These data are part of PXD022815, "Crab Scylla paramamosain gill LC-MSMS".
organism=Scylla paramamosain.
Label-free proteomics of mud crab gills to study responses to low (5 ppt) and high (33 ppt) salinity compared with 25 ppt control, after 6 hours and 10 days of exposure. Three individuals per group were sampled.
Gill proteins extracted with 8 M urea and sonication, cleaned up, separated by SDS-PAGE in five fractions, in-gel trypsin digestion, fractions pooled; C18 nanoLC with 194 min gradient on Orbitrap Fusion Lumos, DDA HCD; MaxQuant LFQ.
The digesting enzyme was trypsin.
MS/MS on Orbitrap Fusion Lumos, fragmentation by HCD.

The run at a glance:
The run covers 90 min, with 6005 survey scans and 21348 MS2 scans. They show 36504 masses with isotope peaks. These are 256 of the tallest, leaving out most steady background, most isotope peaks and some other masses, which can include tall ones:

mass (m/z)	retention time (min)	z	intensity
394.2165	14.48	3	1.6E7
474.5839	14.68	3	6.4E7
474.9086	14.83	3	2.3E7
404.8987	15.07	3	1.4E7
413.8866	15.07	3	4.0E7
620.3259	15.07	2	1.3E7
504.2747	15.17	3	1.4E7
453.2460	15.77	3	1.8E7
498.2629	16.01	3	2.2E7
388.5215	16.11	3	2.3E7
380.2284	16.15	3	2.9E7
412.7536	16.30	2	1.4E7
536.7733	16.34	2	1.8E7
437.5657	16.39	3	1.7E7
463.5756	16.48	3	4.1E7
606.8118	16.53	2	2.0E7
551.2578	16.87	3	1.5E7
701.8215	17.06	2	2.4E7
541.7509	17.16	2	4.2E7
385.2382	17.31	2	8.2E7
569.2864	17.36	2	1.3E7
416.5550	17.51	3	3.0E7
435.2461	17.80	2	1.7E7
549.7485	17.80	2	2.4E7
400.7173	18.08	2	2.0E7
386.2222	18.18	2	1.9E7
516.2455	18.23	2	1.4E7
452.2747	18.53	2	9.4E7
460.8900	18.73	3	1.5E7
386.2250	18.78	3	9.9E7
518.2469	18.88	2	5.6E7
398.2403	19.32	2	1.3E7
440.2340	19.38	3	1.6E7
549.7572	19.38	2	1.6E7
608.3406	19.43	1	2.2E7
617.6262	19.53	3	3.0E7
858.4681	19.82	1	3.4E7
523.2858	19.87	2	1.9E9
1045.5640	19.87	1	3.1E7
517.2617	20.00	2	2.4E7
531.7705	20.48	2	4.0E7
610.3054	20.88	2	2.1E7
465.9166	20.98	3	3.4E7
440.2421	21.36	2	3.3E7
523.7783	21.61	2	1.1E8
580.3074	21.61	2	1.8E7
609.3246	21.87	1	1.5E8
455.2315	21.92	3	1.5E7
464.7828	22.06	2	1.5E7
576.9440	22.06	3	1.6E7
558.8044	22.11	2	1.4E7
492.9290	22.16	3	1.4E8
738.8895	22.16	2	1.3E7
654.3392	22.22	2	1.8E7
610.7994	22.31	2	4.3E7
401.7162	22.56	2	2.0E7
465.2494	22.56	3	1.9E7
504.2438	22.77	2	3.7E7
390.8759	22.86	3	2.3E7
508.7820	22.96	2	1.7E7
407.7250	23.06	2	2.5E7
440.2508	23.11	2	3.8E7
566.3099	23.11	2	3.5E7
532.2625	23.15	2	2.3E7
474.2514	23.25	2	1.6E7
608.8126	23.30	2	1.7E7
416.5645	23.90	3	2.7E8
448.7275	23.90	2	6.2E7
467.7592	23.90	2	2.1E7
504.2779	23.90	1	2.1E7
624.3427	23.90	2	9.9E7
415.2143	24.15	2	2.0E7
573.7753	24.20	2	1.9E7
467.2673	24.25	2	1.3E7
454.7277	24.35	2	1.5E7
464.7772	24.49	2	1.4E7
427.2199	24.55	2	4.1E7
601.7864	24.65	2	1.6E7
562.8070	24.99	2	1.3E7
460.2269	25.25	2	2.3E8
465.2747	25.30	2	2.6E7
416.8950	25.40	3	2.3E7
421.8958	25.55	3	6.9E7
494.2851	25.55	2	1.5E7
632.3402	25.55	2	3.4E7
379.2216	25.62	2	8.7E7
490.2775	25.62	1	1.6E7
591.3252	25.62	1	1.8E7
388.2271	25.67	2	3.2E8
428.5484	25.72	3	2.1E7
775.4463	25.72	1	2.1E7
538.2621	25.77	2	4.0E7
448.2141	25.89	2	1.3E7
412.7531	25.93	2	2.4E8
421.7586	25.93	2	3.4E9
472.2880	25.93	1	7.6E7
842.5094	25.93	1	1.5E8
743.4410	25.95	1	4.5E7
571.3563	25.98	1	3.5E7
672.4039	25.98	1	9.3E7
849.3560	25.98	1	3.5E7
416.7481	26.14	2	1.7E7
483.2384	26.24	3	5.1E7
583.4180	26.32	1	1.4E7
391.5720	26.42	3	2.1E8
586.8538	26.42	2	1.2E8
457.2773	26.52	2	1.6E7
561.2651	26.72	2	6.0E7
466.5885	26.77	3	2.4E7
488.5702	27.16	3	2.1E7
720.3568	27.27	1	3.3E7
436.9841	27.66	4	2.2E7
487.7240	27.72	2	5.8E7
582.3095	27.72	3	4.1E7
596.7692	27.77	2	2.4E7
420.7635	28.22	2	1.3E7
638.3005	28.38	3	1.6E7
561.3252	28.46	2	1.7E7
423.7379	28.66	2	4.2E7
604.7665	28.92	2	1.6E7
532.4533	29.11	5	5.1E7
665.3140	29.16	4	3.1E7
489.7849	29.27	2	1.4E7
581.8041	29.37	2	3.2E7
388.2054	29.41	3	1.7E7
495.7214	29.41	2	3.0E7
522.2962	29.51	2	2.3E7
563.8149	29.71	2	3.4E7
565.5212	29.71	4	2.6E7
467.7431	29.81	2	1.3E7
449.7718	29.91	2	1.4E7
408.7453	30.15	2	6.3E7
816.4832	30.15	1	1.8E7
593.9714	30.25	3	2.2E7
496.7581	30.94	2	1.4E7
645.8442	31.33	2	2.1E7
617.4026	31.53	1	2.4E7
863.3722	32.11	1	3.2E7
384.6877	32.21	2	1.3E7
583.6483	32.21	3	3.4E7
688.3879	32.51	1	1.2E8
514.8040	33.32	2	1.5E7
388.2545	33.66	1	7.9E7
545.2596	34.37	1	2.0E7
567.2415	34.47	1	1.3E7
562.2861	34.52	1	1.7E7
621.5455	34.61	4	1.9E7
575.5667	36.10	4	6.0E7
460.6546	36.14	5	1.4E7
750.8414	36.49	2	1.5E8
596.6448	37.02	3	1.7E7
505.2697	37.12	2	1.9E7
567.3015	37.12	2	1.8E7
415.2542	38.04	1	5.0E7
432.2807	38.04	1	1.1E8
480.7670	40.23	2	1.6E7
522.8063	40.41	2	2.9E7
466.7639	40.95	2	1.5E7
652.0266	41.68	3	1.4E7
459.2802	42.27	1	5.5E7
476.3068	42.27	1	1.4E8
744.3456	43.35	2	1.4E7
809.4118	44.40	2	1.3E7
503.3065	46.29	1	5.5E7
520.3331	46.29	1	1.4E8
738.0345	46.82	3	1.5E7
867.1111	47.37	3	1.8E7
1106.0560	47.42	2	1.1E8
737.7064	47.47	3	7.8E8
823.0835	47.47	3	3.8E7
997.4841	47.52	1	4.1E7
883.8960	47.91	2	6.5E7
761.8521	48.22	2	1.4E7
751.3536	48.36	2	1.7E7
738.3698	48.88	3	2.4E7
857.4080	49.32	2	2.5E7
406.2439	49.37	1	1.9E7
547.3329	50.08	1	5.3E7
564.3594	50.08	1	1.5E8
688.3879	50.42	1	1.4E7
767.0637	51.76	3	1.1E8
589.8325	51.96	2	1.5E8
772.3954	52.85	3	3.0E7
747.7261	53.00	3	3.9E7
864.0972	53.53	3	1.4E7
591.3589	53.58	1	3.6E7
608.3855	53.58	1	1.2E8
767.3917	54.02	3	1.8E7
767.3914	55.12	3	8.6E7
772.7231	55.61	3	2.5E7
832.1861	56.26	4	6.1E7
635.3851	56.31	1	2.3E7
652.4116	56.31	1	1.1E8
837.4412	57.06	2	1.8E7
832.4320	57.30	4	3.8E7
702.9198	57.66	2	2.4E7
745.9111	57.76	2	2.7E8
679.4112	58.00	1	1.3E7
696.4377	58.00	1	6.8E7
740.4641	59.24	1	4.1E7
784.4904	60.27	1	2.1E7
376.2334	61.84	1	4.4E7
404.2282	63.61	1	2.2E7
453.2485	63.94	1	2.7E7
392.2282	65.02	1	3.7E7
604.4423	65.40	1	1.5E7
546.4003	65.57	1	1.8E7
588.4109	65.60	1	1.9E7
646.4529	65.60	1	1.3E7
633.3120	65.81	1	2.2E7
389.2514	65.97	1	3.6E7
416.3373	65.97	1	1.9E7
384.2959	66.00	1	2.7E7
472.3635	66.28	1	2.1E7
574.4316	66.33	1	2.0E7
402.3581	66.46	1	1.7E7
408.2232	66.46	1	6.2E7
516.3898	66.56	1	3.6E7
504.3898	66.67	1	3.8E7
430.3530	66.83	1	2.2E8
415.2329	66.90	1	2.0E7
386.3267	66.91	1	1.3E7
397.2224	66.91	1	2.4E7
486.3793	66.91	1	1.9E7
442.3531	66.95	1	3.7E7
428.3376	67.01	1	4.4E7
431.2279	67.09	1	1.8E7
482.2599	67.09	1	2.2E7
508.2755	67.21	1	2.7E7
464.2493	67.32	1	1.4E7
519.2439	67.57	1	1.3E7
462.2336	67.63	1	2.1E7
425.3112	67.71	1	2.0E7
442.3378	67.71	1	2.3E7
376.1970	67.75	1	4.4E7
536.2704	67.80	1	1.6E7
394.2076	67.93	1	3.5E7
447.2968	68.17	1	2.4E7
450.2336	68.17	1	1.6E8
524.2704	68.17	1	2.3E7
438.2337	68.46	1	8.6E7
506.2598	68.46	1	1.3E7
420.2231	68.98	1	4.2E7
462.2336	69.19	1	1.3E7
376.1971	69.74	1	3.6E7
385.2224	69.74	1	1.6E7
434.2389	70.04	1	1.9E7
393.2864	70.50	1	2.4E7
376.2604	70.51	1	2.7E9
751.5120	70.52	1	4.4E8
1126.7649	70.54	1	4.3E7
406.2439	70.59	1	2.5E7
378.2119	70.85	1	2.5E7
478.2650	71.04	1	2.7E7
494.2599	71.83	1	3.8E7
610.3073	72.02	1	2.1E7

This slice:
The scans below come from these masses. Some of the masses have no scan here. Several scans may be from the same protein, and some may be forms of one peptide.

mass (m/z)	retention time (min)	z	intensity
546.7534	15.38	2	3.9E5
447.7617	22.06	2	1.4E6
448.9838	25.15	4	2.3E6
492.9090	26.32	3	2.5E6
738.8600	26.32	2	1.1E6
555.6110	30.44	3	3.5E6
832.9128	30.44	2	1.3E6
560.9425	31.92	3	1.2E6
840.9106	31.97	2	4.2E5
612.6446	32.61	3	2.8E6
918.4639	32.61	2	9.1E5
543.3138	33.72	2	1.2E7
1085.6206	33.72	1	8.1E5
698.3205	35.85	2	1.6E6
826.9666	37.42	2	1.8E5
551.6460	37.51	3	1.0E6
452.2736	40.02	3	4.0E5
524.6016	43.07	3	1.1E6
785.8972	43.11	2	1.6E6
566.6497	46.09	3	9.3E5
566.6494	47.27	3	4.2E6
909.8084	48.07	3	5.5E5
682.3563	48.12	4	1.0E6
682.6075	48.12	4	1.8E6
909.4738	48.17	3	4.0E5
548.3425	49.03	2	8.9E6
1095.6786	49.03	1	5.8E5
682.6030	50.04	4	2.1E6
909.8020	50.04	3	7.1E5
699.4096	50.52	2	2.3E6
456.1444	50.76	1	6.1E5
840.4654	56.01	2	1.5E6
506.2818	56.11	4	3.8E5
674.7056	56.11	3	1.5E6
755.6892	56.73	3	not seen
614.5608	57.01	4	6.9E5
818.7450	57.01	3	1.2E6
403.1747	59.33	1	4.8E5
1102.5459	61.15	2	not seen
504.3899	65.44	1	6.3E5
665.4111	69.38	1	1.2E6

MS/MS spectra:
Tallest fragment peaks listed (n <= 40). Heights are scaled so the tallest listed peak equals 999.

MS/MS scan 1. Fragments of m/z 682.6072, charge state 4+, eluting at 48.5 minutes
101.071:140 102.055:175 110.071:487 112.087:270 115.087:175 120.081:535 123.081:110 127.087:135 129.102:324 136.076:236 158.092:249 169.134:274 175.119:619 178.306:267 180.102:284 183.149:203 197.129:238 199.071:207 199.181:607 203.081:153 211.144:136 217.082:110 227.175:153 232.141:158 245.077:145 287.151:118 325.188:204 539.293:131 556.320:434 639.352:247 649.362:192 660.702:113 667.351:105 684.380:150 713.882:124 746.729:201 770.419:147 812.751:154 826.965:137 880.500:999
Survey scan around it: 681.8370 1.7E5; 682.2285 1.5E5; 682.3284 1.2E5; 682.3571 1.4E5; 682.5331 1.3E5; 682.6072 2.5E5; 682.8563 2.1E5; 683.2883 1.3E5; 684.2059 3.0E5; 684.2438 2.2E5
ID: ILM[Oxidation]DEEGNRLIENFRPVQPLNGR with an M+1 precursor
Confidence: 0.98
Source protein: Carbonic anhydrase (O3P69_006338, A0AAW0U2T6)
Fragment ions:
101.071	imm Q
102.055	imm E
112.087	imm R-NH3
120.081	imm F
158.092	y1-NH3
169.134	int(PV-CO)
175.119	y1
183.149	int(PL-CO)
197.129	int(PV)
199.181	a2
211.144	int(PL)
217.082	int(DE-CO)
227.175	b2
232.141	y2
245.077	int(DE)
325.188	int(PVQ)
539.293	y5-NH3
556.320	y5
649.362	y11^2
660.702	y17^3
667.351	y6-NH3
684.380	y6
713.882	y12^2
746.729	y19^3
770.419	y13^2
826.965	y14^2
880.500	y8

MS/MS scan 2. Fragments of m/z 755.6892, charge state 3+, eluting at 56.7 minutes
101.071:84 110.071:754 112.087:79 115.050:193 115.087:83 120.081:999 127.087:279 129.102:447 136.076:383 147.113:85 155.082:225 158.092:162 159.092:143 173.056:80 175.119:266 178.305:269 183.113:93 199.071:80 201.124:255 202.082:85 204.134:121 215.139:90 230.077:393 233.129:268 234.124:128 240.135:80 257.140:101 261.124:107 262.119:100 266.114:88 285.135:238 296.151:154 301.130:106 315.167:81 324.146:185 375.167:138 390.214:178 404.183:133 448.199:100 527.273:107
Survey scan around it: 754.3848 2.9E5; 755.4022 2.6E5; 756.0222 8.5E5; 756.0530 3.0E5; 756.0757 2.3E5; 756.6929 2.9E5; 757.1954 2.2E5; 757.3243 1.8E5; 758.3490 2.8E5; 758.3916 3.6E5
ID: GGDLEGPYNFLQYHFHWGK
Confidence: 0.75
Next best: another sequence or form (0.25)
Source protein: Carbonic anhydrase (O3P69_006338, A0AAW0U2T6), if the peptide is right
Fragment ions:
101.071	imm Q
110.071	imm H
115.050	b2
120.081	imm F
127.087	int(GP-CO)
129.102	y1-H2O
136.076	imm Y
147.113	y1
155.082	int(GP)
159.092	imm W
173.056	int(GD)
202.082	a3
204.134	y2
230.077	b3
233.129	int(PY-CO)
234.124	int(NF-CO)
257.140	int(HF-CO)
261.124	int(PY)
262.119	int(NF)
285.135	int(HF)
296.151	int(HW-CO)
301.130	int(YH)
324.146	int(HW)
375.167	int(PYN)
390.214	y3
448.199	int(YHF)
527.273	y4

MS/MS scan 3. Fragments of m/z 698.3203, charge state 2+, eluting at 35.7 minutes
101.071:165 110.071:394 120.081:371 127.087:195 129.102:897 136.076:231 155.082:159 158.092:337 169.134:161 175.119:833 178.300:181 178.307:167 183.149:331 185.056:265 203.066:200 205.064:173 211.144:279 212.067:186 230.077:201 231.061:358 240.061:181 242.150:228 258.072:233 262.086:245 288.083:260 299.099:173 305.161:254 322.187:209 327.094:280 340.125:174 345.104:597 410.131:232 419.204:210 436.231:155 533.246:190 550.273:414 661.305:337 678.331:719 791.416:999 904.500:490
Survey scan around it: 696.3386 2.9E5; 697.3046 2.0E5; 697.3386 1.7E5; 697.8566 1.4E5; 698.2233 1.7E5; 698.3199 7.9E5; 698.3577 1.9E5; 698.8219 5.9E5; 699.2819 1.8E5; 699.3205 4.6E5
ID: DDGGM[Oxidation]ILQNNFR
Confidence: 0.99
Source protein: Carbonic anhydrase (O3P69_006338, A0AAW0U2T6)
Fragment ions:
101.071	imm Q
120.081	imm F
158.092	y1-NH3
175.119	y1
203.066	a2
205.064	int(GM[Oxidation])
230.077	int(DGG)
231.061	b2
242.150	int(LQ)
262.086	int(GGM[Oxidation])
288.083	b3
305.161	y2-NH3
322.187	y2
327.094	b4-H2O
345.104	b4
419.204	y3-NH3
436.231	y3
533.246	y4-NH3
550.273	y4
661.305	y5-NH3
678.331	y5
791.416	y6
904.500	y7

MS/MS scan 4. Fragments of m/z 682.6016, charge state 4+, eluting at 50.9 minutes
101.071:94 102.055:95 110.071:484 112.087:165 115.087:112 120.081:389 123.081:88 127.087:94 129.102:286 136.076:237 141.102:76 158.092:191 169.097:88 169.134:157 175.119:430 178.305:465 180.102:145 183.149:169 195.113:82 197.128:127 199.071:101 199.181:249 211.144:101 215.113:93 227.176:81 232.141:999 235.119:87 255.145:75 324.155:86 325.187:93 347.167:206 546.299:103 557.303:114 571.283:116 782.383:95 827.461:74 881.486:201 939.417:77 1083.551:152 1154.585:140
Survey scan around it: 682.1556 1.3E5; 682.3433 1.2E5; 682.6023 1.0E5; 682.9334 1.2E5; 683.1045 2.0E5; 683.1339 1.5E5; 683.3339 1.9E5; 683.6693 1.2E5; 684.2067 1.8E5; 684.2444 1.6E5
ID: ILM[Oxidation]DEEGNRLIENFRPVQPLN[Deamidated]GR
Confidence: 0.90
Source protein: Carbonic anhydrase (O3P69_006338, A0AAW0U2T6)
Fragment ions:
101.071	imm Q
102.055	imm E
112.087	imm R-NH3
120.081	imm F
158.092	y1-NH3
169.134	int(PV-CO)
175.119	y1
183.149	int(PL-CO)
197.128	int(PV)
199.181	a2
211.144	int(PL)
215.113	y2-NH3
227.176	b2
232.141	y2
325.187	int(PVQ)
347.167	y3
557.303	y5
827.461	y14^2
881.486	y8

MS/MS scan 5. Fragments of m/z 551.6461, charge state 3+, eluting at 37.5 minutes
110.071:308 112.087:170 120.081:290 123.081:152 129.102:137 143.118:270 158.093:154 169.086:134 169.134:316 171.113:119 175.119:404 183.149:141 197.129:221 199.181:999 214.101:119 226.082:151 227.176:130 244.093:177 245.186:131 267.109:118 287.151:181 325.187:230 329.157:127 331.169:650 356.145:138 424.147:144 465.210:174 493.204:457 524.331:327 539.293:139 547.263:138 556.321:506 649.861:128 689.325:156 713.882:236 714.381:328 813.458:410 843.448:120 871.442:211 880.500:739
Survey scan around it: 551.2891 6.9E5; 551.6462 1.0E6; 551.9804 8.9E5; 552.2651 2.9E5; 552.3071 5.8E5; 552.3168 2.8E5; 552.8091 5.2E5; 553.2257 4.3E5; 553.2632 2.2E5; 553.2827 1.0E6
ID: LIENFRPVQPLNGR
Confidence: 0.90
Source protein: Carbonic anhydrase (O3P69_006338, A0AAW0U2T6)
Fragment ions:
112.087	imm R-NH3
120.081	imm F
158.093	y1-NH3
175.119	y1
199.181	a2
227.176	b2
325.187	int(PVQ)
329.157	y3-NH3
539.293	y5-NH3
547.263	int(ENFR)
556.321	y5
713.882	y12^2
714.381	y12^2 isotope
880.500	y8

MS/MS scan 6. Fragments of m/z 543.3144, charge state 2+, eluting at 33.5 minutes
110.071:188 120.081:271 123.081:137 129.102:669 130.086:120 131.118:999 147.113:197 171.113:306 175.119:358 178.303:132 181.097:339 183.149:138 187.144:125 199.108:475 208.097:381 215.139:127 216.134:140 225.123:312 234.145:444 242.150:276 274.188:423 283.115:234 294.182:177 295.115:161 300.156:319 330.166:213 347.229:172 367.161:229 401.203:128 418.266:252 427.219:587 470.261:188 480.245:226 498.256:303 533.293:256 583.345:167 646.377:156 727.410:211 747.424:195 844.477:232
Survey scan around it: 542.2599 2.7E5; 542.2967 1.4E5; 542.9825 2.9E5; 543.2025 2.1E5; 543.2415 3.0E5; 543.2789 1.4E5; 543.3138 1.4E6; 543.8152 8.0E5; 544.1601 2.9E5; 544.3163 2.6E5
ID: LQPTIDALSK
Confidence: 0.99
Source protein: Carbonic anhydrase (O3P69_006338, A0AAW0U2T6)
Fragment ions:
129.102	y1-H2O
130.086	y1-NH3
147.113	y1
216.134	y2-H2O
225.123	b2-NH3
234.145	y2
242.150	b2
300.156	int(IDA)
330.166	int(TID)
347.229	y3
401.203	int(TIDA)
418.266	y4
427.219	int(PTID)
498.256	int(PTIDA)
533.293	y5
646.377	y6
747.424	y7
844.477	y8

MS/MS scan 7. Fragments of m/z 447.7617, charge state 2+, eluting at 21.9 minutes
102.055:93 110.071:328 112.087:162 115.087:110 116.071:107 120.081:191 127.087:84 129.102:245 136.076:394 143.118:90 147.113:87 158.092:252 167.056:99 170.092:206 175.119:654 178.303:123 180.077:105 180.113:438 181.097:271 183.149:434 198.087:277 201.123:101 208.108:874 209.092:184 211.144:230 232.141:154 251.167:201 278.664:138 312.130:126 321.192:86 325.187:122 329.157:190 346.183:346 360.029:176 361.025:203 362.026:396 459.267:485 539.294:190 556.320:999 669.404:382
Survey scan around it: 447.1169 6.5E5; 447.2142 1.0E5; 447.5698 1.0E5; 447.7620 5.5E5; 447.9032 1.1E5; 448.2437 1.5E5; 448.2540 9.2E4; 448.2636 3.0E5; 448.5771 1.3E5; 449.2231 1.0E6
ID: QPLPLNGR
Confidence: 0.99
Source protein: Carbonic anhydrase (O3P69_006338, A0AAW0U2T6)
Fragment ions:
112.087	imm R-NH3
158.092	y1-NH3
175.119	y1
183.149	int(PL-CO)
208.108	b2-H2O
209.092	b2-NH3
211.144	int(PL)
232.141	y2
278.664	y5^2
321.192	b3-H2O
325.187	int(PLN)
329.157	y3-NH3
346.183	y3
459.267	y4
539.294	y5-NH3
556.320	y5
669.404	y6

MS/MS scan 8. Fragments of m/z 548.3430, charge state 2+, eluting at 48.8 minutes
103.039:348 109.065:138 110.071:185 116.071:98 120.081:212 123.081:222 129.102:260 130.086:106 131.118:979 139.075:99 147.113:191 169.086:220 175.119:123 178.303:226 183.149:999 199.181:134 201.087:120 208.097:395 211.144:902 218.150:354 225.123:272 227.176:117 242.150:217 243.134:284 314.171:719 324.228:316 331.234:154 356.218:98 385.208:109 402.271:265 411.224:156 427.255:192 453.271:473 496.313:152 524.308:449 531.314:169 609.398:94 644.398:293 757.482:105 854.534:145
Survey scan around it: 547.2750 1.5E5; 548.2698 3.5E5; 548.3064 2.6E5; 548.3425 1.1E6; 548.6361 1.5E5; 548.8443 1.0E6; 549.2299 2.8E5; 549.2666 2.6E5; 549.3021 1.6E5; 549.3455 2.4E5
ID: LQPIIEALAK
Confidence: 0.99
Source protein: Carbonic anhydrase (O3P69_006338, A0AAW0U2T6)
Fragment ions:
129.102	y1-H2O
130.086	y1-NH3
147.113	y1
218.150	y2
225.123	b2-NH3
242.150	b2
314.171	int(IEA)
324.228	int(PII)
331.234	y3
356.218	int(IIE)
385.208	int(EALA)
402.271	y4
427.255	int(IIEA)
453.271	int(PIIE)
524.308	int(PIIEA)
531.314	y5
644.398	y6
757.482	y7
854.534	y8

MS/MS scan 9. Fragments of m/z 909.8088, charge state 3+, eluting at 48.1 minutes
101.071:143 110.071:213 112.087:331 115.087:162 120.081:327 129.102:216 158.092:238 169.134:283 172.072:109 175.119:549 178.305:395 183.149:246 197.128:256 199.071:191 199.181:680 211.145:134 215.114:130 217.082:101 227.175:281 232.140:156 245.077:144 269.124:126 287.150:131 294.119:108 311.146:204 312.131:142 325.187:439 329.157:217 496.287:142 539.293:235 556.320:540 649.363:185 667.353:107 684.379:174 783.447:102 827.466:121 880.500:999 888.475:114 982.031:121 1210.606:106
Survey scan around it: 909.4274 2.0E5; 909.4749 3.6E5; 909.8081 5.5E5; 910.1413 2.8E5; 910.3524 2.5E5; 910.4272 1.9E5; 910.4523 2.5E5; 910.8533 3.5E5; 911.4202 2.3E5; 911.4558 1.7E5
ID: ILM[Oxidation]DEEGNRLIENFRPVQPLNGR with an M+1 precursor
Confidence: 0.90
Source protein: Carbonic anhydrase (O3P69_006338, A0AAW0U2T6)
Fragment ions:
101.071	imm Q
112.087	imm R-NH3
120.081	imm F
158.092	y1-NH3
169.134	int(PV-CO)
172.072	int(GN)
175.119	y1
183.149	int(PL-CO)
197.128	int(PV)
199.181	a2
211.145	int(PL)
215.114	y2-NH3
217.082	int(DE-CO)
227.175	b2
232.140	y2
245.077	int(DE)
325.187	int(PVQ)
329.157	y3-NH3
539.293	y5-NH3
556.320	y5
649.363	y11^2
667.353	y6-NH3
684.379	y6
783.447	y7
880.500	y8
982.031	y17-NH3^2

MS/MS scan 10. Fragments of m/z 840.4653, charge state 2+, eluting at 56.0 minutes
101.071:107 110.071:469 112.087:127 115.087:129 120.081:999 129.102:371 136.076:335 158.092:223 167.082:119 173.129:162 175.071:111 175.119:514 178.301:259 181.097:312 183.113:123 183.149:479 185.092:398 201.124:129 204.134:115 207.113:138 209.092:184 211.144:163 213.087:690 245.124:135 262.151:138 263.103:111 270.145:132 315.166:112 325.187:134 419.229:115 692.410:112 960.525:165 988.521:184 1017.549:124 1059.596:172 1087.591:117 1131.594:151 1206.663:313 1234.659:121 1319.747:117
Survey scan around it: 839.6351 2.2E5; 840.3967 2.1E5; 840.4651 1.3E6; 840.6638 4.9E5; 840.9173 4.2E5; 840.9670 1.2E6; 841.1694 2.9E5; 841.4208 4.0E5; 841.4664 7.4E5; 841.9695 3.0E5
ID: [Gln->pyro-Glu]-QPLPLNGREVFIASR
Confidence: 0.99
Source protein: Carbonic anhydrase (O3P69_006338, A0AAW0U2T6)
Fragment ions:
101.071	imm Q
112.087	imm R-NH3
120.081	imm F
158.092	y1-NH3
175.119	y1
181.097	a2
209.092	b2
245.124	y2-NH3
262.151	y2
325.187	int(PLN)
419.229	b4
692.410	y6
960.525	y8-NH3
988.521	b9
1017.549	y9-NH3
1059.596	a10
1087.591	b10
1131.594	y10-NH3
1206.663	a11
1234.659	b11

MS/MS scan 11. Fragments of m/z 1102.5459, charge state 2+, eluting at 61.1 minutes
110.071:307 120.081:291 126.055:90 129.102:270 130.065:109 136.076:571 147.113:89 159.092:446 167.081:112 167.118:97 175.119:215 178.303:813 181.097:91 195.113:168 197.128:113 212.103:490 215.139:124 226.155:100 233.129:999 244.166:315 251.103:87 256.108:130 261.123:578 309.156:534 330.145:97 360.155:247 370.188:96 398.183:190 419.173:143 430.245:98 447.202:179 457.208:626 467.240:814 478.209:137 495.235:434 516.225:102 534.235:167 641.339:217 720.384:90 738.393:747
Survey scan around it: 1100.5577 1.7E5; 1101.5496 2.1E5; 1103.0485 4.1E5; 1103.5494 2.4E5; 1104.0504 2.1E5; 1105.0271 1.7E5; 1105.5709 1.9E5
ID: LTPYWSYVPPFDPPNWPK
Confidence: 0.85
Next best: another sequence or form (0.15)
Source protein: Carbonic anhydrase (O3P69_006338, A0AAW0U2T6)
Fragment ions:
120.081	imm F
129.102	y1-H2O
136.076	imm Y
147.113	y1
159.092	imm W
197.128	b2-H2O
215.139	b2
226.155	y2-H2O
244.166	y2
309.156	int(PPN)
360.155	int(PFD)
398.183	int(PNW)
430.245	y3
447.202	int(PYW)
457.208	int(PPFD)
495.235	int(PPNW)
534.235	int(PYWS)
641.339	y5
738.393	y6

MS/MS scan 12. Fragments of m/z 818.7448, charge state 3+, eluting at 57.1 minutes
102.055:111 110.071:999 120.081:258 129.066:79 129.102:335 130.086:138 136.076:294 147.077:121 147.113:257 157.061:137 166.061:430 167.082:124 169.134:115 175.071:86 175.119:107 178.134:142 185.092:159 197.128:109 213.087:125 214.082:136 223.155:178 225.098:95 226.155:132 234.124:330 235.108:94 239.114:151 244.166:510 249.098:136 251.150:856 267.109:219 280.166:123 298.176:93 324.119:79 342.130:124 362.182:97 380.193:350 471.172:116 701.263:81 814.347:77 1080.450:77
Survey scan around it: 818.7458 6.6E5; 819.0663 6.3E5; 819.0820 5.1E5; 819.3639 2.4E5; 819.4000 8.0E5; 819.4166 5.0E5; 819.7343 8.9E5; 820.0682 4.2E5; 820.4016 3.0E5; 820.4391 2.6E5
ID: IHEPDEETELHSFVFSSLLPK
Confidence: 0.90
Source protein: Carbonic anhydrase (O3P69_006338, A0AAW0U2T6)
Fragment ions:
102.055	imm E
110.071	imm H
120.081	imm F
129.102	y1-H2O
130.086	y1-NH3
147.077	int(SS-CO)
147.113	y1
157.061	int(SS-H2O)
175.071	int(SS)
185.092	int(PD-CO)
213.087	int(PD)
223.155	a2
225.098	int(HS)
226.155	y2-H2O
235.108	int(SF)
239.114	int(HE-CO)
244.166	y2
249.098	int(HE-H2O)
251.150	b2
267.109	int(HE)
324.119	int(EPD-H2O)
342.130	int(EPD)
362.182	b3-H2O
380.193	b3
471.172	int(EPDE)
701.263	int(PDEETE)
1080.450	b9

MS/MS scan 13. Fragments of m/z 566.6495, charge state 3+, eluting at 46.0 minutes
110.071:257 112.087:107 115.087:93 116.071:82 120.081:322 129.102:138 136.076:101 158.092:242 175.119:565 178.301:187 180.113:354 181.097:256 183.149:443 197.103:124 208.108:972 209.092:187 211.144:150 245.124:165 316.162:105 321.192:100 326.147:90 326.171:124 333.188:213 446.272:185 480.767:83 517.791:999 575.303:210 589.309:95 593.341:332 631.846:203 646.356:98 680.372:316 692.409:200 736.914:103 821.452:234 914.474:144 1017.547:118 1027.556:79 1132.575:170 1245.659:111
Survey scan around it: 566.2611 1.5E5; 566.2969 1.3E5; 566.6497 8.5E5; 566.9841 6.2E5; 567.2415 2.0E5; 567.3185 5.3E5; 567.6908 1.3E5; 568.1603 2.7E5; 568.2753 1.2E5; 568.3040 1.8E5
ID: QPLPLN[Deamidated]GREVFIASR
Confidence: 0.99
Source protein: Carbonic anhydrase (O3P69_006338, A0AAW0U2T6)
Fragment ions:
112.087	imm R-NH3
120.081	imm F
158.092	y1-NH3
175.119	y1
183.149	int(PL-CO)
208.108	b2-H2O
209.092	b2-NH3
211.144	int(PL)
245.124	y2-NH3
316.162	y3-NH3
321.192	b3-H2O
326.171	int(PLN[Deamidated])
333.188	y3
446.272	y4
480.767	y8-NH3^2
517.791	y9^2
575.303	y10^2
593.341	y5
631.846	y11^2
646.356	b6-H2O
680.372	y12^2
692.409	y6
736.914	y13^2
821.452	y7
1017.547	y9-NH3
1132.575	y10-NH3
1245.659	y11-NH3

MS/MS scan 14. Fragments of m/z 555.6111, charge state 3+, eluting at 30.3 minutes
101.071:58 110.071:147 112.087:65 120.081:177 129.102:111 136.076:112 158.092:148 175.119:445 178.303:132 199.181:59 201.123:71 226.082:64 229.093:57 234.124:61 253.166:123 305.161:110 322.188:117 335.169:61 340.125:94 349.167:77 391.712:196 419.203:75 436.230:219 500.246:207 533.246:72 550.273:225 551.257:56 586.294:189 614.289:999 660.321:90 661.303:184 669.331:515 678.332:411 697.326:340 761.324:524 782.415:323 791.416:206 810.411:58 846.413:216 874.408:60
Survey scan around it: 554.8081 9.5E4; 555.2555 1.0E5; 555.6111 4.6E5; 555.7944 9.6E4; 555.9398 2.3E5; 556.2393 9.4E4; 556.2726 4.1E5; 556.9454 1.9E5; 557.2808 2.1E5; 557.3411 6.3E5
Relative to scan 3, this peptide measures about 269.19 Da heavier. Shared peaks include that scan's y1, y2, y3, y4, y5 and y6. Shifted by that mass: scan 3's b2 to 500.246 (b4 here), b4 to 614.289 (b6 here).
ID: LRDDGGM[Oxidation]ILQNNFR
Confidence: 0.99
Source protein: Carbonic anhydrase (O3P69_006338, A0AAW0U2T6)
Fragment ions:
101.071	imm Q
112.087	imm R-NH3
120.081	imm F
158.092	y1-NH3
175.119	y1
229.093	int(NN)
253.166	b2-NH3
305.161	y2-NH3
322.188	y2
419.203	y3-NH3
436.230	y3
500.246	b4
533.246	y4-NH3
550.273	y4
586.294	a6
614.289	b6
661.303	y5-NH3
678.332	y5
697.326	b7-CH4SO
761.324	b7
791.416	y6
810.411	b8-CH4SO
846.413	a8
874.408	b8

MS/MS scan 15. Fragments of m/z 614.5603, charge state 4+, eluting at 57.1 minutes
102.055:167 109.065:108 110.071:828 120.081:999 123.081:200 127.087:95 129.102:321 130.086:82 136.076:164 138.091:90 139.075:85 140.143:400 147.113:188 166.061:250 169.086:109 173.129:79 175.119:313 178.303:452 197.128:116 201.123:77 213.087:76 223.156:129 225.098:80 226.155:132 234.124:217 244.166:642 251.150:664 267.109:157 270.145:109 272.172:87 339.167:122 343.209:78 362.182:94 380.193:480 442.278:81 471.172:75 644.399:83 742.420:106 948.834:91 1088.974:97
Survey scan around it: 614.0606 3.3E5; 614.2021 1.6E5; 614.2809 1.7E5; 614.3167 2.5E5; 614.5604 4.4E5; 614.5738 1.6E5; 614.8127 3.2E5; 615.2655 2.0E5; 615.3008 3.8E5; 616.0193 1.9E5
ID: IHEPDEETELHSFVFSSLLPK with an M+1 precursor
Confidence: 0.90
Source protein: Carbonic anhydrase (O3P69_006338, A0AAW0U2T6)
Fragment ions:
102.055	imm E
110.071	imm H
120.081	imm F
129.102	y1-H2O
130.086	y1-NH3
147.113	y1
173.129	int(SL-CO)
201.123	int(SL)
213.087	int(PD)
223.156	a2
225.098	int(HS)
226.155	y2-H2O
244.166	y2
251.150	b2
267.109	int(HE)
362.182	b3-H2O
380.193	b3
471.172	int(EPDE)
644.399	y6

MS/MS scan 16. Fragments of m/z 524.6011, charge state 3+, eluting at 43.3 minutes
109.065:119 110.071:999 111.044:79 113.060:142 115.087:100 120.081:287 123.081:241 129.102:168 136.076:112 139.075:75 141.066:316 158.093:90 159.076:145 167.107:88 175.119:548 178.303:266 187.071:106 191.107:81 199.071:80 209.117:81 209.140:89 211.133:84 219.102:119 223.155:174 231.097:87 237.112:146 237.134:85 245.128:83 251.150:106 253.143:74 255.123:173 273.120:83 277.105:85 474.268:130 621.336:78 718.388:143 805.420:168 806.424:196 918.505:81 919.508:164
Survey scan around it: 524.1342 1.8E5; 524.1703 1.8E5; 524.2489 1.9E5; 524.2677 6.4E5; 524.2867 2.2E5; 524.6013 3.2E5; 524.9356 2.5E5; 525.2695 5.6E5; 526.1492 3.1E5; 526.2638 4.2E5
ID: ADTEVHISPFALDR with an M+1 precursor
Confidence: 0.99
Source protein: Carbonic anhydrase (O3P69_006338, A0AAW0U2T6)
Fragment ions:
110.071	imm H
120.081	imm F
158.093	y1-NH3
159.076	a2
175.119	y1
187.071	b2
209.140	int(VH-CO)
223.155	int(HI-CO)
231.097	int(TE)
237.134	int(VH)
245.128	int(PF)
251.150	int(HI)
273.120	y2-NH3
474.268	y4
621.336	y5
718.388	y6
805.420	y7
806.424	y7 isotope
918.505	y8
919.508	y8 isotope

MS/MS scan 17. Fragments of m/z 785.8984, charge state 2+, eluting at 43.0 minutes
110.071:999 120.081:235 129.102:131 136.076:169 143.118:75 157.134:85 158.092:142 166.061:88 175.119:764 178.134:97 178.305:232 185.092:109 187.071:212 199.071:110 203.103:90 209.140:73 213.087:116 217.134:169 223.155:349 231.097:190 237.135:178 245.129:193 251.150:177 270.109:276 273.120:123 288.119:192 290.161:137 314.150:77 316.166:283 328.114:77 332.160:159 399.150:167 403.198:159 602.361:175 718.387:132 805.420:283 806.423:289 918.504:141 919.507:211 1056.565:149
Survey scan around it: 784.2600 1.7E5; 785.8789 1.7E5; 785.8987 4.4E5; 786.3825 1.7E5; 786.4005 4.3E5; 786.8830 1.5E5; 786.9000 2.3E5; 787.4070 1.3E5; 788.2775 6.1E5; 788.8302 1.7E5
ID: ADTEVHISPFALDR
Confidence: 0.90
Source protein: Carbonic anhydrase (O3P69_006338, A0AAW0U2T6)
Fragment ions:
110.071	imm H
120.081	imm F
158.092	y1-NH3
175.119	y1
185.092	int(SP)
187.071	b2
203.103	int(TE-CO)
209.140	int(VH-CO)
213.087	int(TE-H2O)
217.134	int(PF-CO)
223.155	int(HI-CO)
231.097	int(TE)
237.135	int(VH)
245.129	int(PF)
251.150	int(HI)
270.109	b3-H2O
273.120	y2-NH3
288.119	b3
314.150	int(SPF-H2O)
316.166	int(PFA)
332.160	int(SPF)
399.150	b4-H2O
403.198	int(SPFA)
718.387	y6
805.420	y7
806.423	y7 isotope
918.504	y8

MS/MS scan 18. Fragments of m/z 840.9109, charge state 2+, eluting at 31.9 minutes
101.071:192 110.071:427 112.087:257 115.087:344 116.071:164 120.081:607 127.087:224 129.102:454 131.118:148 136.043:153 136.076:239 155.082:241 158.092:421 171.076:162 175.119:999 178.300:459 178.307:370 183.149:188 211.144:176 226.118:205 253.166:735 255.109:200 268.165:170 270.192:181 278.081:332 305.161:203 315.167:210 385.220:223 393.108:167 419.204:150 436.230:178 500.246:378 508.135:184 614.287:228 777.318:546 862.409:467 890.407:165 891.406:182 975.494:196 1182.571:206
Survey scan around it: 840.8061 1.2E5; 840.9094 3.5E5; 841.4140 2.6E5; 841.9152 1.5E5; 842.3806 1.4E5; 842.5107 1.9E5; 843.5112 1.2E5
Against scan 14, this peptide measures about 16.00 Da heavier. The peaks in common include scan 14's b4, b6, y1 and y3. Shifted by that mass: that scan's b7 to 777.318, b8 to 890.407.
ID: LRDDGGM[Dioxidation]ILQNNFR
Confidence: 0.90
Source protein: Carbonic anhydrase (O3P69_006338, A0AAW0U2T6)
Fragment ions:
101.071	imm Q
112.087	imm R-NH3
120.081	imm F
158.092	y1-NH3
175.119	y1
253.166	b2-NH3
270.192	b2
278.081	int(GGM[Dioxidation])
305.161	y2-NH3
385.220	b3
393.108	int(DGGM[Dioxidation])
419.204	y3-NH3
436.230	y3
500.246	b4
614.287	b6
777.318	b7
862.409	a8
890.407	b8
891.406	b8 isotope

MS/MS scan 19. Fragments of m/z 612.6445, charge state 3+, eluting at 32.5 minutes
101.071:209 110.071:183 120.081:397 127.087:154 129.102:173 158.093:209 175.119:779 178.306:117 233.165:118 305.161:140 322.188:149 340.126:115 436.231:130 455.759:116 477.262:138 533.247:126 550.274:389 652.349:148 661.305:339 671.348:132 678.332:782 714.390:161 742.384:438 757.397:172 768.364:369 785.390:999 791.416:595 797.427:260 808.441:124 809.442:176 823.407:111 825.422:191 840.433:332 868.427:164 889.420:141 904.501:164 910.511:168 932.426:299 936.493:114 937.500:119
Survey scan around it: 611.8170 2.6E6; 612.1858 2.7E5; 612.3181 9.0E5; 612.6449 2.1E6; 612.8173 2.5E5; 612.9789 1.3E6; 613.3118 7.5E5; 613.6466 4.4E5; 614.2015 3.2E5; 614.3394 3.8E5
Relative to scan 14, the neutral mass is about 171.10 Da heavier. The peaks in common include that scan's y1, y2, y3, y4, y5 and y6. Moved by the same mass: that scan's b4 to 671.348 (b5 here), b6 to 785.390 (b7 here), b7 to 932.426 (b8 here).
ID: K[Carbamyl]LRDDGGM[Oxidation]ILQNNFR
Confidence: 0.85
Next best: another sequence or form (0.15)
Source protein: Carbonic anhydrase (O3P69_006338, A0AAW0U2T6)
Fragment ions:
101.071	imm Q
120.081	imm F
158.093	y1-NH3
175.119	y1
305.161	y2-NH3
322.188	y2
436.231	y3
533.247	y4-NH3
550.274	y4
661.305	y5-NH3
671.348	b5
678.332	y5
757.397	a7
768.364	b7-NH3
785.390	b7
791.416	y6
868.427	b8-CH4SO
904.501	y7
932.426	b8

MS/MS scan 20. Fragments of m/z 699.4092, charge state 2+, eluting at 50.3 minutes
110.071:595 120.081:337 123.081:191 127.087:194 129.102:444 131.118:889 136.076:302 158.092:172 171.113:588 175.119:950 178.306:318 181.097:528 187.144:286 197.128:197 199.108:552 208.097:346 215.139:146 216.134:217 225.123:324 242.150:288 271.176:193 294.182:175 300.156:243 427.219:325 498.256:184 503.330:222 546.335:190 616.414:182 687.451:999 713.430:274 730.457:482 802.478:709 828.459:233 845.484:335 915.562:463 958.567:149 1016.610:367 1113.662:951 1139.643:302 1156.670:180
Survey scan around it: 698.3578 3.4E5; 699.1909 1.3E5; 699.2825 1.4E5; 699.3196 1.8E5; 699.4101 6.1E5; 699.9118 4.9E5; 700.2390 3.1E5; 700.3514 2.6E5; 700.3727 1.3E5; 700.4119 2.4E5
ID: no confident match

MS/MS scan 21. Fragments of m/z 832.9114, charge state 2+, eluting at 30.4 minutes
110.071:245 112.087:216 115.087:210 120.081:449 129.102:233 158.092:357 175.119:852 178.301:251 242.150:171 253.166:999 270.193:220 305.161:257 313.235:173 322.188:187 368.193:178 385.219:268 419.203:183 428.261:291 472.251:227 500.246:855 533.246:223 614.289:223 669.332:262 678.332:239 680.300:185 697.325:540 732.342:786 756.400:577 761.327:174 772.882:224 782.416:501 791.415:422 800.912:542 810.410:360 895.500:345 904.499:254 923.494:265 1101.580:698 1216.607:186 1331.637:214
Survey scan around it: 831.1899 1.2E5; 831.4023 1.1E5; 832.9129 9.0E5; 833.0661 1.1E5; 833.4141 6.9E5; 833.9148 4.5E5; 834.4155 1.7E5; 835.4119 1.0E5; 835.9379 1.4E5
The same neutral mass as scan 14, at another charge and at about the same time. The peaks in common include that scan's b4, b6, b7, y1, y2, y5 and y6.
ID: LRDDGGM[Oxidation]ILQNNFR
Confidence: 0.99
Source protein: Carbonic anhydrase (O3P69_006338, A0AAW0U2T6)
Fragment ions:
112.087	imm R-NH3
120.081	imm F
158.092	y1-NH3
175.119	y1
242.150	int(LQ)
253.166	b2-NH3
270.193	b2
305.161	y2-NH3
322.188	y2
368.193	b3-NH3
385.219	b3
419.203	y3-NH3
472.251	a4
500.246	b4
533.246	y4-NH3
614.289	b6
678.332	y5
697.325	b7-CH4SO
761.327	b7
791.415	y6
800.912	precursor-CH4SO^2
810.410	b8-CH4SO
904.499	y7
923.494	b9-CH4SO
1101.580	y10-CH4SO
1216.607	y11-CH4SO
1331.637	y12-CH4SO

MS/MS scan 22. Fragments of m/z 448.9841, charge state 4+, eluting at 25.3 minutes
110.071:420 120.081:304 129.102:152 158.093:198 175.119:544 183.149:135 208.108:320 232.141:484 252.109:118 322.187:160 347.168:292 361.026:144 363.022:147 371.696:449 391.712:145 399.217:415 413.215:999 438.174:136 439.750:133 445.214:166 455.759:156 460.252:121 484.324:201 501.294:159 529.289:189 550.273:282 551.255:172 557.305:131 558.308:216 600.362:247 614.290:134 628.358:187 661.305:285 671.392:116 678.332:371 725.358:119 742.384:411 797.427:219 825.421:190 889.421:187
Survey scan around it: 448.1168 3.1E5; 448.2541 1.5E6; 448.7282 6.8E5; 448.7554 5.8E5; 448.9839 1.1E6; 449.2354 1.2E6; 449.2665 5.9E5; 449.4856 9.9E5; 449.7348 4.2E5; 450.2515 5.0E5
Compared with scan 19, the neutral mass is about 43.00 Da lighter. The peaks in common include scan 19's y1, y2, y4 and y5. Moved by the same mass: that scan's b7 to 742.384, b8 to 889.421.
ID: KLRDDGGM[Oxidation]ILQNNFR
Confidence: 0.90
Source protein: Carbonic anhydrase (O3P69_006338, A0AAW0U2T6)
Fragment ions:
120.081	imm F
158.093	y1-NH3
175.119	y1
322.187	y2
371.696	b7^2
445.214	b8^2
550.273	y4
661.305	y5-NH3
678.332	y5
725.358	b7-NH3
742.384	b7
825.421	b8-CH4SO
889.421	b8

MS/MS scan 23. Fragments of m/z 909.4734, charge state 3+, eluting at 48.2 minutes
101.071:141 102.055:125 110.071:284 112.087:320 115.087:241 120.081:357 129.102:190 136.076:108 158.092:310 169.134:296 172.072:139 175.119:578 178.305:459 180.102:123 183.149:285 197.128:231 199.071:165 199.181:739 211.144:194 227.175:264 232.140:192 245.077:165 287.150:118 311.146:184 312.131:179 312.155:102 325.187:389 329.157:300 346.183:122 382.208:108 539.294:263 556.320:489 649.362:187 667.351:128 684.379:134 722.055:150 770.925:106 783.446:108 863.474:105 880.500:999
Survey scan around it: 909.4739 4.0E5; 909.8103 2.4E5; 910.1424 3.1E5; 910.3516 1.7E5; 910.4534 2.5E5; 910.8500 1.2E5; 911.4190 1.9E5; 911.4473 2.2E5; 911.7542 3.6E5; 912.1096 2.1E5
Against scan 4, the neutral mass is about 0.98 Da lighter. Recurring here: that scan's b2, y1 and y2. Shifted by that mass: that scan's y3 to 346.183, y5 to 556.320, y8 to 880.500.
ID: ILM[Oxidation]DEEGNRLIENFRPVQPLNGR
Confidence: 0.90
Source protein: Carbonic anhydrase (O3P69_006338, A0AAW0U2T6)
Fragment ions:
101.071	imm Q
102.055	imm E
112.087	imm R-NH3
120.081	imm F
158.092	y1-NH3
169.134	int(PV-CO)
172.072	int(GN)
175.119	y1
183.149	int(PL-CO)
197.128	int(PV)
199.181	a2
211.144	int(PL)
227.175	b2
232.140	y2
245.077	int(DE)
325.187	int(PVQ)
329.157	y3-NH3
346.183	y3
382.208	int(PLNG)
539.294	y5-NH3
556.320	y5
649.362	y11^2
667.351	y6-NH3
684.379	y6
783.446	y7
863.474	y8-NH3
880.500	y8

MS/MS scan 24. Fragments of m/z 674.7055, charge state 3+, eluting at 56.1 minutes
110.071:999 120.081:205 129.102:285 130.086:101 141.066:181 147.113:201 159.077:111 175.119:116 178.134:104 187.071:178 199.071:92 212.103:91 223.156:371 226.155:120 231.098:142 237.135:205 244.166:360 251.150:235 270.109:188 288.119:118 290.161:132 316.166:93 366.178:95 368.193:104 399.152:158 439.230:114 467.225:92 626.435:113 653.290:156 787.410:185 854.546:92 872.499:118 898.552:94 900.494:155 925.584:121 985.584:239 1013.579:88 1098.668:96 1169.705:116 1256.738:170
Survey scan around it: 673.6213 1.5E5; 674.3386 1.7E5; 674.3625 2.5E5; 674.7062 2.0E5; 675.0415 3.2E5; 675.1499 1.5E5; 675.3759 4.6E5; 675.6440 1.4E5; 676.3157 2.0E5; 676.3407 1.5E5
Compared with scan 17, this peptide measures about 451.31 Da heavier. Recurring here: scan 17's b2 and b3. Shifted by that mass: that scan's y1 to 626.435 (y5 here), y6 to 1169.705 (y10 here), y7 to 1256.738 (y11 here).
ID: ADTEVHISPFALDRLLPK
Confidence: 0.99
Source protein: Carbonic anhydrase (O3P69_006338, A0AAW0U2T6)
Fragment ions:
110.071	imm H
120.081	imm F
129.102	y1-H2O
130.086	y1-NH3
147.113	y1
159.077	a2
187.071	b2
223.156	int(HI-CO)
226.155	y2-H2O
231.098	int(TE)
237.135	int(VH)
244.166	y2
251.150	int(HI)
270.109	b3-H2O
288.119	b3
316.166	int(PFA)
366.178	int(EVH)
399.152	b4-H2O
467.225	int(TEVH)
626.435	y5
653.290	b6
854.546	y7
925.584	y8
1169.705	y10
1256.738	y11

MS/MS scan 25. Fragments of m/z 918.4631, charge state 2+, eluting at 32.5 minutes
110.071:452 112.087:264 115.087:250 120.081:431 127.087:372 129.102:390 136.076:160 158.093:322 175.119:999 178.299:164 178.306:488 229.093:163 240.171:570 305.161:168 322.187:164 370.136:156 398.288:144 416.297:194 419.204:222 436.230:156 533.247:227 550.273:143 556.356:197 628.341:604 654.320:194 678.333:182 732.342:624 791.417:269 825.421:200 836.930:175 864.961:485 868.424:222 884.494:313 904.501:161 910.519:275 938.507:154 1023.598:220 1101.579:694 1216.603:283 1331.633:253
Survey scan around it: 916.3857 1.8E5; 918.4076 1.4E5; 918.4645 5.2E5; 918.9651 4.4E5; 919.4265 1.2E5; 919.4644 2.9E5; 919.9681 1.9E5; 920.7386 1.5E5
ID: none found

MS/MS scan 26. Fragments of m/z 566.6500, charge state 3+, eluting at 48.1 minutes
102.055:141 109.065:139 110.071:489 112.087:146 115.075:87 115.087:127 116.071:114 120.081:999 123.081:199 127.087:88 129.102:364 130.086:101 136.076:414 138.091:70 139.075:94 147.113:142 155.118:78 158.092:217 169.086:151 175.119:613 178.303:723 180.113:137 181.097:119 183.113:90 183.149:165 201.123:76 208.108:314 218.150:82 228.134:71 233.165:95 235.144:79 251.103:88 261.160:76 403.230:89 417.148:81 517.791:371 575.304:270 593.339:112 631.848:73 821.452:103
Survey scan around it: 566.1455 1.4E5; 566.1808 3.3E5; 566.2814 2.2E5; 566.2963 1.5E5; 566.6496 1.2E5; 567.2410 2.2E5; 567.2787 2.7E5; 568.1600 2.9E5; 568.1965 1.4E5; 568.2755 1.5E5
The same precursor as scan 13, but 2 min later. The peaks in common include that scan's y1, y5, y7, y9^2, y10^2 and y11^2.
ID: QPLPLN[Deamidated]GREVFIASR
Confidence: 0.90
Source protein: Carbonic anhydrase (O3P69_006338, A0AAW0U2T6)
Fragment ions:
102.055	imm E
112.087	imm R-NH3
120.081	imm F
158.092	y1-NH3
175.119	y1
208.108	b2-H2O
517.791	y9^2
575.304	y10^2
593.339	y5
631.848	y11^2
821.452	y7

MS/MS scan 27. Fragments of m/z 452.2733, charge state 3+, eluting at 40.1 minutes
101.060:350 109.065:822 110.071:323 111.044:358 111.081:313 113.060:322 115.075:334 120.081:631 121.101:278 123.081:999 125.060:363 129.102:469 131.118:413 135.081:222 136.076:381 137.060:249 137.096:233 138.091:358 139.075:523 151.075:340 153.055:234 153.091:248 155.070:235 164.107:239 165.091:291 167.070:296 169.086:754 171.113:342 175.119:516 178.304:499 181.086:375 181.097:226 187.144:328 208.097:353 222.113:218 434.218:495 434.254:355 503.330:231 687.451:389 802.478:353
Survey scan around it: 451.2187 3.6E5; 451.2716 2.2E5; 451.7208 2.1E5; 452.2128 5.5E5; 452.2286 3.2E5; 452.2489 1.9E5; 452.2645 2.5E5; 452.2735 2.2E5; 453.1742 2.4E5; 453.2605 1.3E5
Relative to scan 6, this peptide measures about 269.18 Da heavier. Moved by the same mass: scan 6's y2 to 503.330 (y4 here), y4 to 687.451 (y6 here), y5 to 802.478 (y7 here).
ID: LQPTIDALSKIR
Confidence: 0.90
Source protein: Carbonic anhydrase (O3P69_006338, A0AAW0U2T6)
Fragment ions:
175.119	y1
503.330	y4
687.451	y6
802.478	y7

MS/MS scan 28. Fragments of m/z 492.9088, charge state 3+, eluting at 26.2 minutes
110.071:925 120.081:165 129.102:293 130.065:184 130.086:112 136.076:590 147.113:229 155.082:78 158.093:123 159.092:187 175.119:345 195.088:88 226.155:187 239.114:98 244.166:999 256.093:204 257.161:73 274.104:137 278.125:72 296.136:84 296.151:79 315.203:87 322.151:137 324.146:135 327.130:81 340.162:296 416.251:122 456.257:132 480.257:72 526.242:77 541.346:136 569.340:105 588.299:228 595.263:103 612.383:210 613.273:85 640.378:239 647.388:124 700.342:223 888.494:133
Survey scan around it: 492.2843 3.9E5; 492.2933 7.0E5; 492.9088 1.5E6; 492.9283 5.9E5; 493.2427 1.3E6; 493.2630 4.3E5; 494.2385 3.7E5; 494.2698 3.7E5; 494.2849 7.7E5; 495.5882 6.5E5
ID: TTHWSYIGDTAPK
Confidence: 0.99
Source protein: Carbonic anhydrase (O3P69_006338, A0AAW0U2T6)
Fragment ions:
110.071	imm H
129.102	y1-H2O
130.086	y1-NH3
136.076	imm Y
147.113	y1
159.092	imm W
226.155	y2-H2O
239.114	int(TH)
244.166	y2
256.093	int(GDT-H2O)
274.104	int(GDT)
296.151	int(HW-CO)
315.203	y3
322.151	b3-H2O
324.146	int(HW)
340.162	b3
416.251	y4
526.242	b4
588.299	y6
595.263	b5-H2O
613.273	b5
Apparently also in the isolation window: IRDAIAHGYFTGR, 3+, precursor 492.93. Ions: y1 175.119, b4 456.257, y4 480.257, b5 569.340, b6 640.378, y6 700.342

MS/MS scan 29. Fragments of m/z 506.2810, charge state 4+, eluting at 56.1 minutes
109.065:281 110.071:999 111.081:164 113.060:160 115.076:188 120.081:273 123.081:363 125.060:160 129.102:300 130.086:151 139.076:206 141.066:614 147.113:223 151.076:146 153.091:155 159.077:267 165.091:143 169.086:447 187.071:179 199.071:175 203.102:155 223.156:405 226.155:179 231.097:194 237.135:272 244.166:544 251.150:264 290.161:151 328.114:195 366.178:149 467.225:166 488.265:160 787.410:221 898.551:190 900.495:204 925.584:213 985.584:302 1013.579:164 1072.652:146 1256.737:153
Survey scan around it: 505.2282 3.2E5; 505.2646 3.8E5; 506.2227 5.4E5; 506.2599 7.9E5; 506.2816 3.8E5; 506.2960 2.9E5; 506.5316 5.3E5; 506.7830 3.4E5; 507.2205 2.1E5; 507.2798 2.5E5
The same neutral mass as scan 24, at another charge and at about the same time. Shared peaks include scan 24's b2, y1, y2, y8 and y11.
ID: ADTEVHISPFALDRLLPK
Confidence: 0.90
Source protein: Carbonic anhydrase (O3P69_006338, A0AAW0U2T6)
Fragment ions:
110.071	imm H
120.081	imm F
129.102	y1-H2O
130.086	y1-NH3
147.113	y1
159.077	a2
187.071	b2
226.155	y2-H2O
244.166	y2
366.178	int(EVH)
467.225	int(TEVH)
925.584	y8
1072.652	y9
1256.737	y11

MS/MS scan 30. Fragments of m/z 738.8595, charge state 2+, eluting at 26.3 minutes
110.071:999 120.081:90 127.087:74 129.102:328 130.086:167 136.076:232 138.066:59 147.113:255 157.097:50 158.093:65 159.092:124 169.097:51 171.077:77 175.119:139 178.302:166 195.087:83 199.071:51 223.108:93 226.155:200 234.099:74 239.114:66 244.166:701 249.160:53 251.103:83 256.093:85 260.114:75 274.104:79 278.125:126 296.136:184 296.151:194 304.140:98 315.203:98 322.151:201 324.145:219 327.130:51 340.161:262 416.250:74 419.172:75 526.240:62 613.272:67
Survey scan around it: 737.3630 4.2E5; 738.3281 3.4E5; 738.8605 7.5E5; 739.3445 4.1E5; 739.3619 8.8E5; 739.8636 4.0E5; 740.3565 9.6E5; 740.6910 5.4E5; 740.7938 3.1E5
The same neutral mass as scan 28, at another charge and at about the same time. Recurring here: that scan's b3, b4, b5, y1, y2, y3 and y4.
ID: TTHWSYIGDTAPK
Confidence: 0.99
Source protein: Carbonic anhydrase (O3P69_006338, A0AAW0U2T6)
Fragment ions:
110.071	imm H
129.102	y1-H2O
130.086	y1-NH3
136.076	imm Y
147.113	y1
159.092	imm W
169.097	int(AP)
223.108	int(SY-CO)
226.155	y2-H2O
239.114	int(TH)
244.166	y2
251.103	int(SY)
256.093	int(GDT-H2O)
274.104	int(GDT)
296.151	int(HW-CO)
315.203	y3
322.151	b3-H2O
324.145	int(HW)
340.161	b3
416.250	y4
526.240	b4
613.272	b5

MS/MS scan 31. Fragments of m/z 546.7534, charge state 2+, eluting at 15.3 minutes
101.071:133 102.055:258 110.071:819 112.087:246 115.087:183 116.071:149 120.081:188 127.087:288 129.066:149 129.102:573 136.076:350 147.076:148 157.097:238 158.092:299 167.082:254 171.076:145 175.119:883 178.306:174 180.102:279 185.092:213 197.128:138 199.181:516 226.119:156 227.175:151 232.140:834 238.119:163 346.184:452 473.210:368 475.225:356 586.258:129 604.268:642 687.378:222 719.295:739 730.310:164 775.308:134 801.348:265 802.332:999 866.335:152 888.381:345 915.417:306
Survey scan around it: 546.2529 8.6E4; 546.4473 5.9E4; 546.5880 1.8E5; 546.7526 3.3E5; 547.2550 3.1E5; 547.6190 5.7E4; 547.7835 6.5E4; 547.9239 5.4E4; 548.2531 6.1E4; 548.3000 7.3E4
ID: ILM[Oxidation]DEEGNR
Confidence: 0.99
Source protein: Carbonic anhydrase (O3P69_006338, A0AAW0U2T6)
Fragment ions:
102.055	imm E
112.087	imm R-NH3
158.092	y1-NH3
175.119	y1
199.181	a2
227.175	b2
238.119	y4^2
346.184	y3
475.225	y4
586.258	y5-H2O
604.268	y5
719.295	y6
802.332	y7-CH4SO
866.335	y7
915.417	y8-CH4SO

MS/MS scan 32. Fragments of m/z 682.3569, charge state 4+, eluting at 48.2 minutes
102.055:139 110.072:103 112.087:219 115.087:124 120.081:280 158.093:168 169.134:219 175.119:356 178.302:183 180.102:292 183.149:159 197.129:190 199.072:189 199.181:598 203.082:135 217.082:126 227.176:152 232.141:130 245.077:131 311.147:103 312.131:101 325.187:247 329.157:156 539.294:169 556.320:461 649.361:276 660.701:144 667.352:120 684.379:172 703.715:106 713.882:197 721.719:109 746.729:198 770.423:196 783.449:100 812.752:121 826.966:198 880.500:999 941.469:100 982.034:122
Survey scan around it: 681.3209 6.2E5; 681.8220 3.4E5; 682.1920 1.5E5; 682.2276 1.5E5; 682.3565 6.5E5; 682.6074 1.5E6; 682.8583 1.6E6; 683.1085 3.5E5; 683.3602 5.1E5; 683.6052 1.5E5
The same neutral mass as scan 23, in a different charge state and at about the same time. Shared peaks include that scan's b2, y1, y2, y5, y6, y7, y8 and y11^2.
ID: ILM[Oxidation]DEEGNRLIENFRPVQPLNGR
Confidence: 0.99
Source protein: Carbonic anhydrase (O3P69_006338, A0AAW0U2T6)
Fragment ions:
102.055	imm E
112.087	imm R-NH3
120.081	imm F
158.093	y1-NH3
169.134	int(PV-CO)
175.119	y1
197.129	int(PV)
199.181	a2
217.082	int(DE-CO)
227.176	b2
232.141	y2
245.077	int(DE)
325.187	int(PVQ)
329.157	y3-NH3
539.294	y5-NH3
556.320	y5
649.361	y11^2
660.701	y17^3
667.352	y6-NH3
684.379	y6
703.715	y18^3
713.882	y12^2
746.729	y19^3
770.423	y13^2
783.449	y7
826.966	y14^2
880.500	y8
982.034	y17-NH3^2

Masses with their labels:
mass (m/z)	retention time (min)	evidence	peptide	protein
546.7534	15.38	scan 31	ILM[Oxidation]DEEGNR	Carbonic anhydrase (A0AAW0U2T6)
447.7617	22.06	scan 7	QPLPLNGR	Carbonic anhydrase (A0AAW0U2T6)
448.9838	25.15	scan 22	KLRDDGGM[Oxidation]ILQNNFR	Carbonic anhydrase (A0AAW0U2T6)
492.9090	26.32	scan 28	TTHWSYIGDTAPK	Carbonic anhydrase (A0AAW0U2T6)
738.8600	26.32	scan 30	TTHWSYIGDTAPK	Carbonic anhydrase (A0AAW0U2T6)
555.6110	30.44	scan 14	LRDDGGM[Oxidation]ILQNNFR	Carbonic anhydrase (A0AAW0U2T6)
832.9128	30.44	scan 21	LRDDGGM[Oxidation]ILQNNFR	Carbonic anhydrase (A0AAW0U2T6)
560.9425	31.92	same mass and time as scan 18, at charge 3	LRDDGGM[Dioxidation]ILQNNFR	Carbonic anhydrase (A0AAW0U2T6)
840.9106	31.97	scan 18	LRDDGGM[Dioxidation]ILQNNFR	Carbonic anhydrase (A0AAW0U2T6)
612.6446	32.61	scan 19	K[Carbamyl]LRDDGGM[Oxidation]ILQNNFR	Carbonic anhydrase (A0AAW0U2T6)
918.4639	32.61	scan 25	not assigned	-
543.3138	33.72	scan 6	LQPTIDALSK	Carbonic anhydrase (A0AAW0U2T6)
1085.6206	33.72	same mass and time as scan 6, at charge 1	LQPTIDALSK	Carbonic anhydrase (A0AAW0U2T6)
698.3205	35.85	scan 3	DDGGM[Oxidation]ILQNNFR	Carbonic anhydrase (A0AAW0U2T6)
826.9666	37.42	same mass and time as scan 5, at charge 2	LIENFRPVQPLNGR	Carbonic anhydrase (A0AAW0U2T6)
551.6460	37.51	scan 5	LIENFRPVQPLNGR	Carbonic anhydrase (A0AAW0U2T6)
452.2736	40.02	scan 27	LQPTIDALSKIR	Carbonic anhydrase (A0AAW0U2T6)
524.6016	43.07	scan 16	ADTEVHISPFALDR with an M+1 precursor	Carbonic anhydrase (A0AAW0U2T6)
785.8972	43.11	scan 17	ADTEVHISPFALDR	Carbonic anhydrase (A0AAW0U2T6)
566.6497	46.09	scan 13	QPLPLN[Deamidated]GREVFIASR	Carbonic anhydrase (A0AAW0U2T6)
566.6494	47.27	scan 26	QPLPLN[Deamidated]GREVFIASR	Carbonic anhydrase (A0AAW0U2T6)
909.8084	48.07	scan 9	ILM[Oxidation]DEEGNRLIENFRPVQPLNGR with an M+1 precursor	Carbonic anhydrase (A0AAW0U2T6)
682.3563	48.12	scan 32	ILM[Oxidation]DEEGNRLIENFRPVQPLNGR	Carbonic anhydrase (A0AAW0U2T6)
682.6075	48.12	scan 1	ILM[Oxidation]DEEGNRLIENFRPVQPLNGR with an M+1 precursor	Carbonic anhydrase (A0AAW0U2T6)
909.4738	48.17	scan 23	ILM[Oxidation]DEEGNRLIENFRPVQPLNGR	Carbonic anhydrase (A0AAW0U2T6)
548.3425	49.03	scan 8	LQPIIEALAK	Carbonic anhydrase (A0AAW0U2T6)
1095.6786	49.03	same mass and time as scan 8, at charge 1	LQPIIEALAK	Carbonic anhydrase (A0AAW0U2T6)
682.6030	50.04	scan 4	ILM[Oxidation]DEEGNRLIENFRPVQPLN[Deamidated]GR	Carbonic anhydrase (A0AAW0U2T6)
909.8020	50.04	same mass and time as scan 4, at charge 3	ILM[Oxidation]DEEGNRLIENFRPVQPLN[Deamidated]GR	Carbonic anhydrase (A0AAW0U2T6)
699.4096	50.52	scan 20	not assigned	-
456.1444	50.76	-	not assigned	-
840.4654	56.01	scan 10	[Gln->pyro-Glu]-QPLPLNGREVFIASR	Carbonic anhydrase (A0AAW0U2T6)
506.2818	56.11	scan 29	ADTEVHISPFALDRLLPK	Carbonic anhydrase (A0AAW0U2T6)
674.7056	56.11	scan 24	ADTEVHISPFALDRLLPK	Carbonic anhydrase (A0AAW0U2T6)
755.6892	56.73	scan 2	GGDLEGPYNFLQYHFHWGK (uncertain)	Carbonic anhydrase (A0AAW0U2T6), if the peptide is right
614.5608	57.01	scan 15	IHEPDEETELHSFVFSSLLPK with an M+1 precursor	Carbonic anhydrase (A0AAW0U2T6)
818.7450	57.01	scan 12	IHEPDEETELHSFVFSSLLPK	Carbonic anhydrase (A0AAW0U2T6)
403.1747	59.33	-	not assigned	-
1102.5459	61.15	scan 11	LTPYWSYVPPFDPPNWPK	Carbonic anhydrase (A0AAW0U2T6)
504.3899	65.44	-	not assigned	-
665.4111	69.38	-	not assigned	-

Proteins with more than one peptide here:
- Scans 1, 3, 4, 5, 6, 7, 8, 9, 10, 11, 12, 13, 14, 15, 16, 17, 18, 19, 21, 22, 23, 24, 26, 27, 28, 29, 30, 31 and 32: 16 peptides of Carbonic anhydrase (O3P69_006338, A0AAW0U2T6). These scans cover residues 103-120, 162-184, 191-208, 351-381, 421-463 and 606-617 of its 725 residues. Scan 2 may belong here too.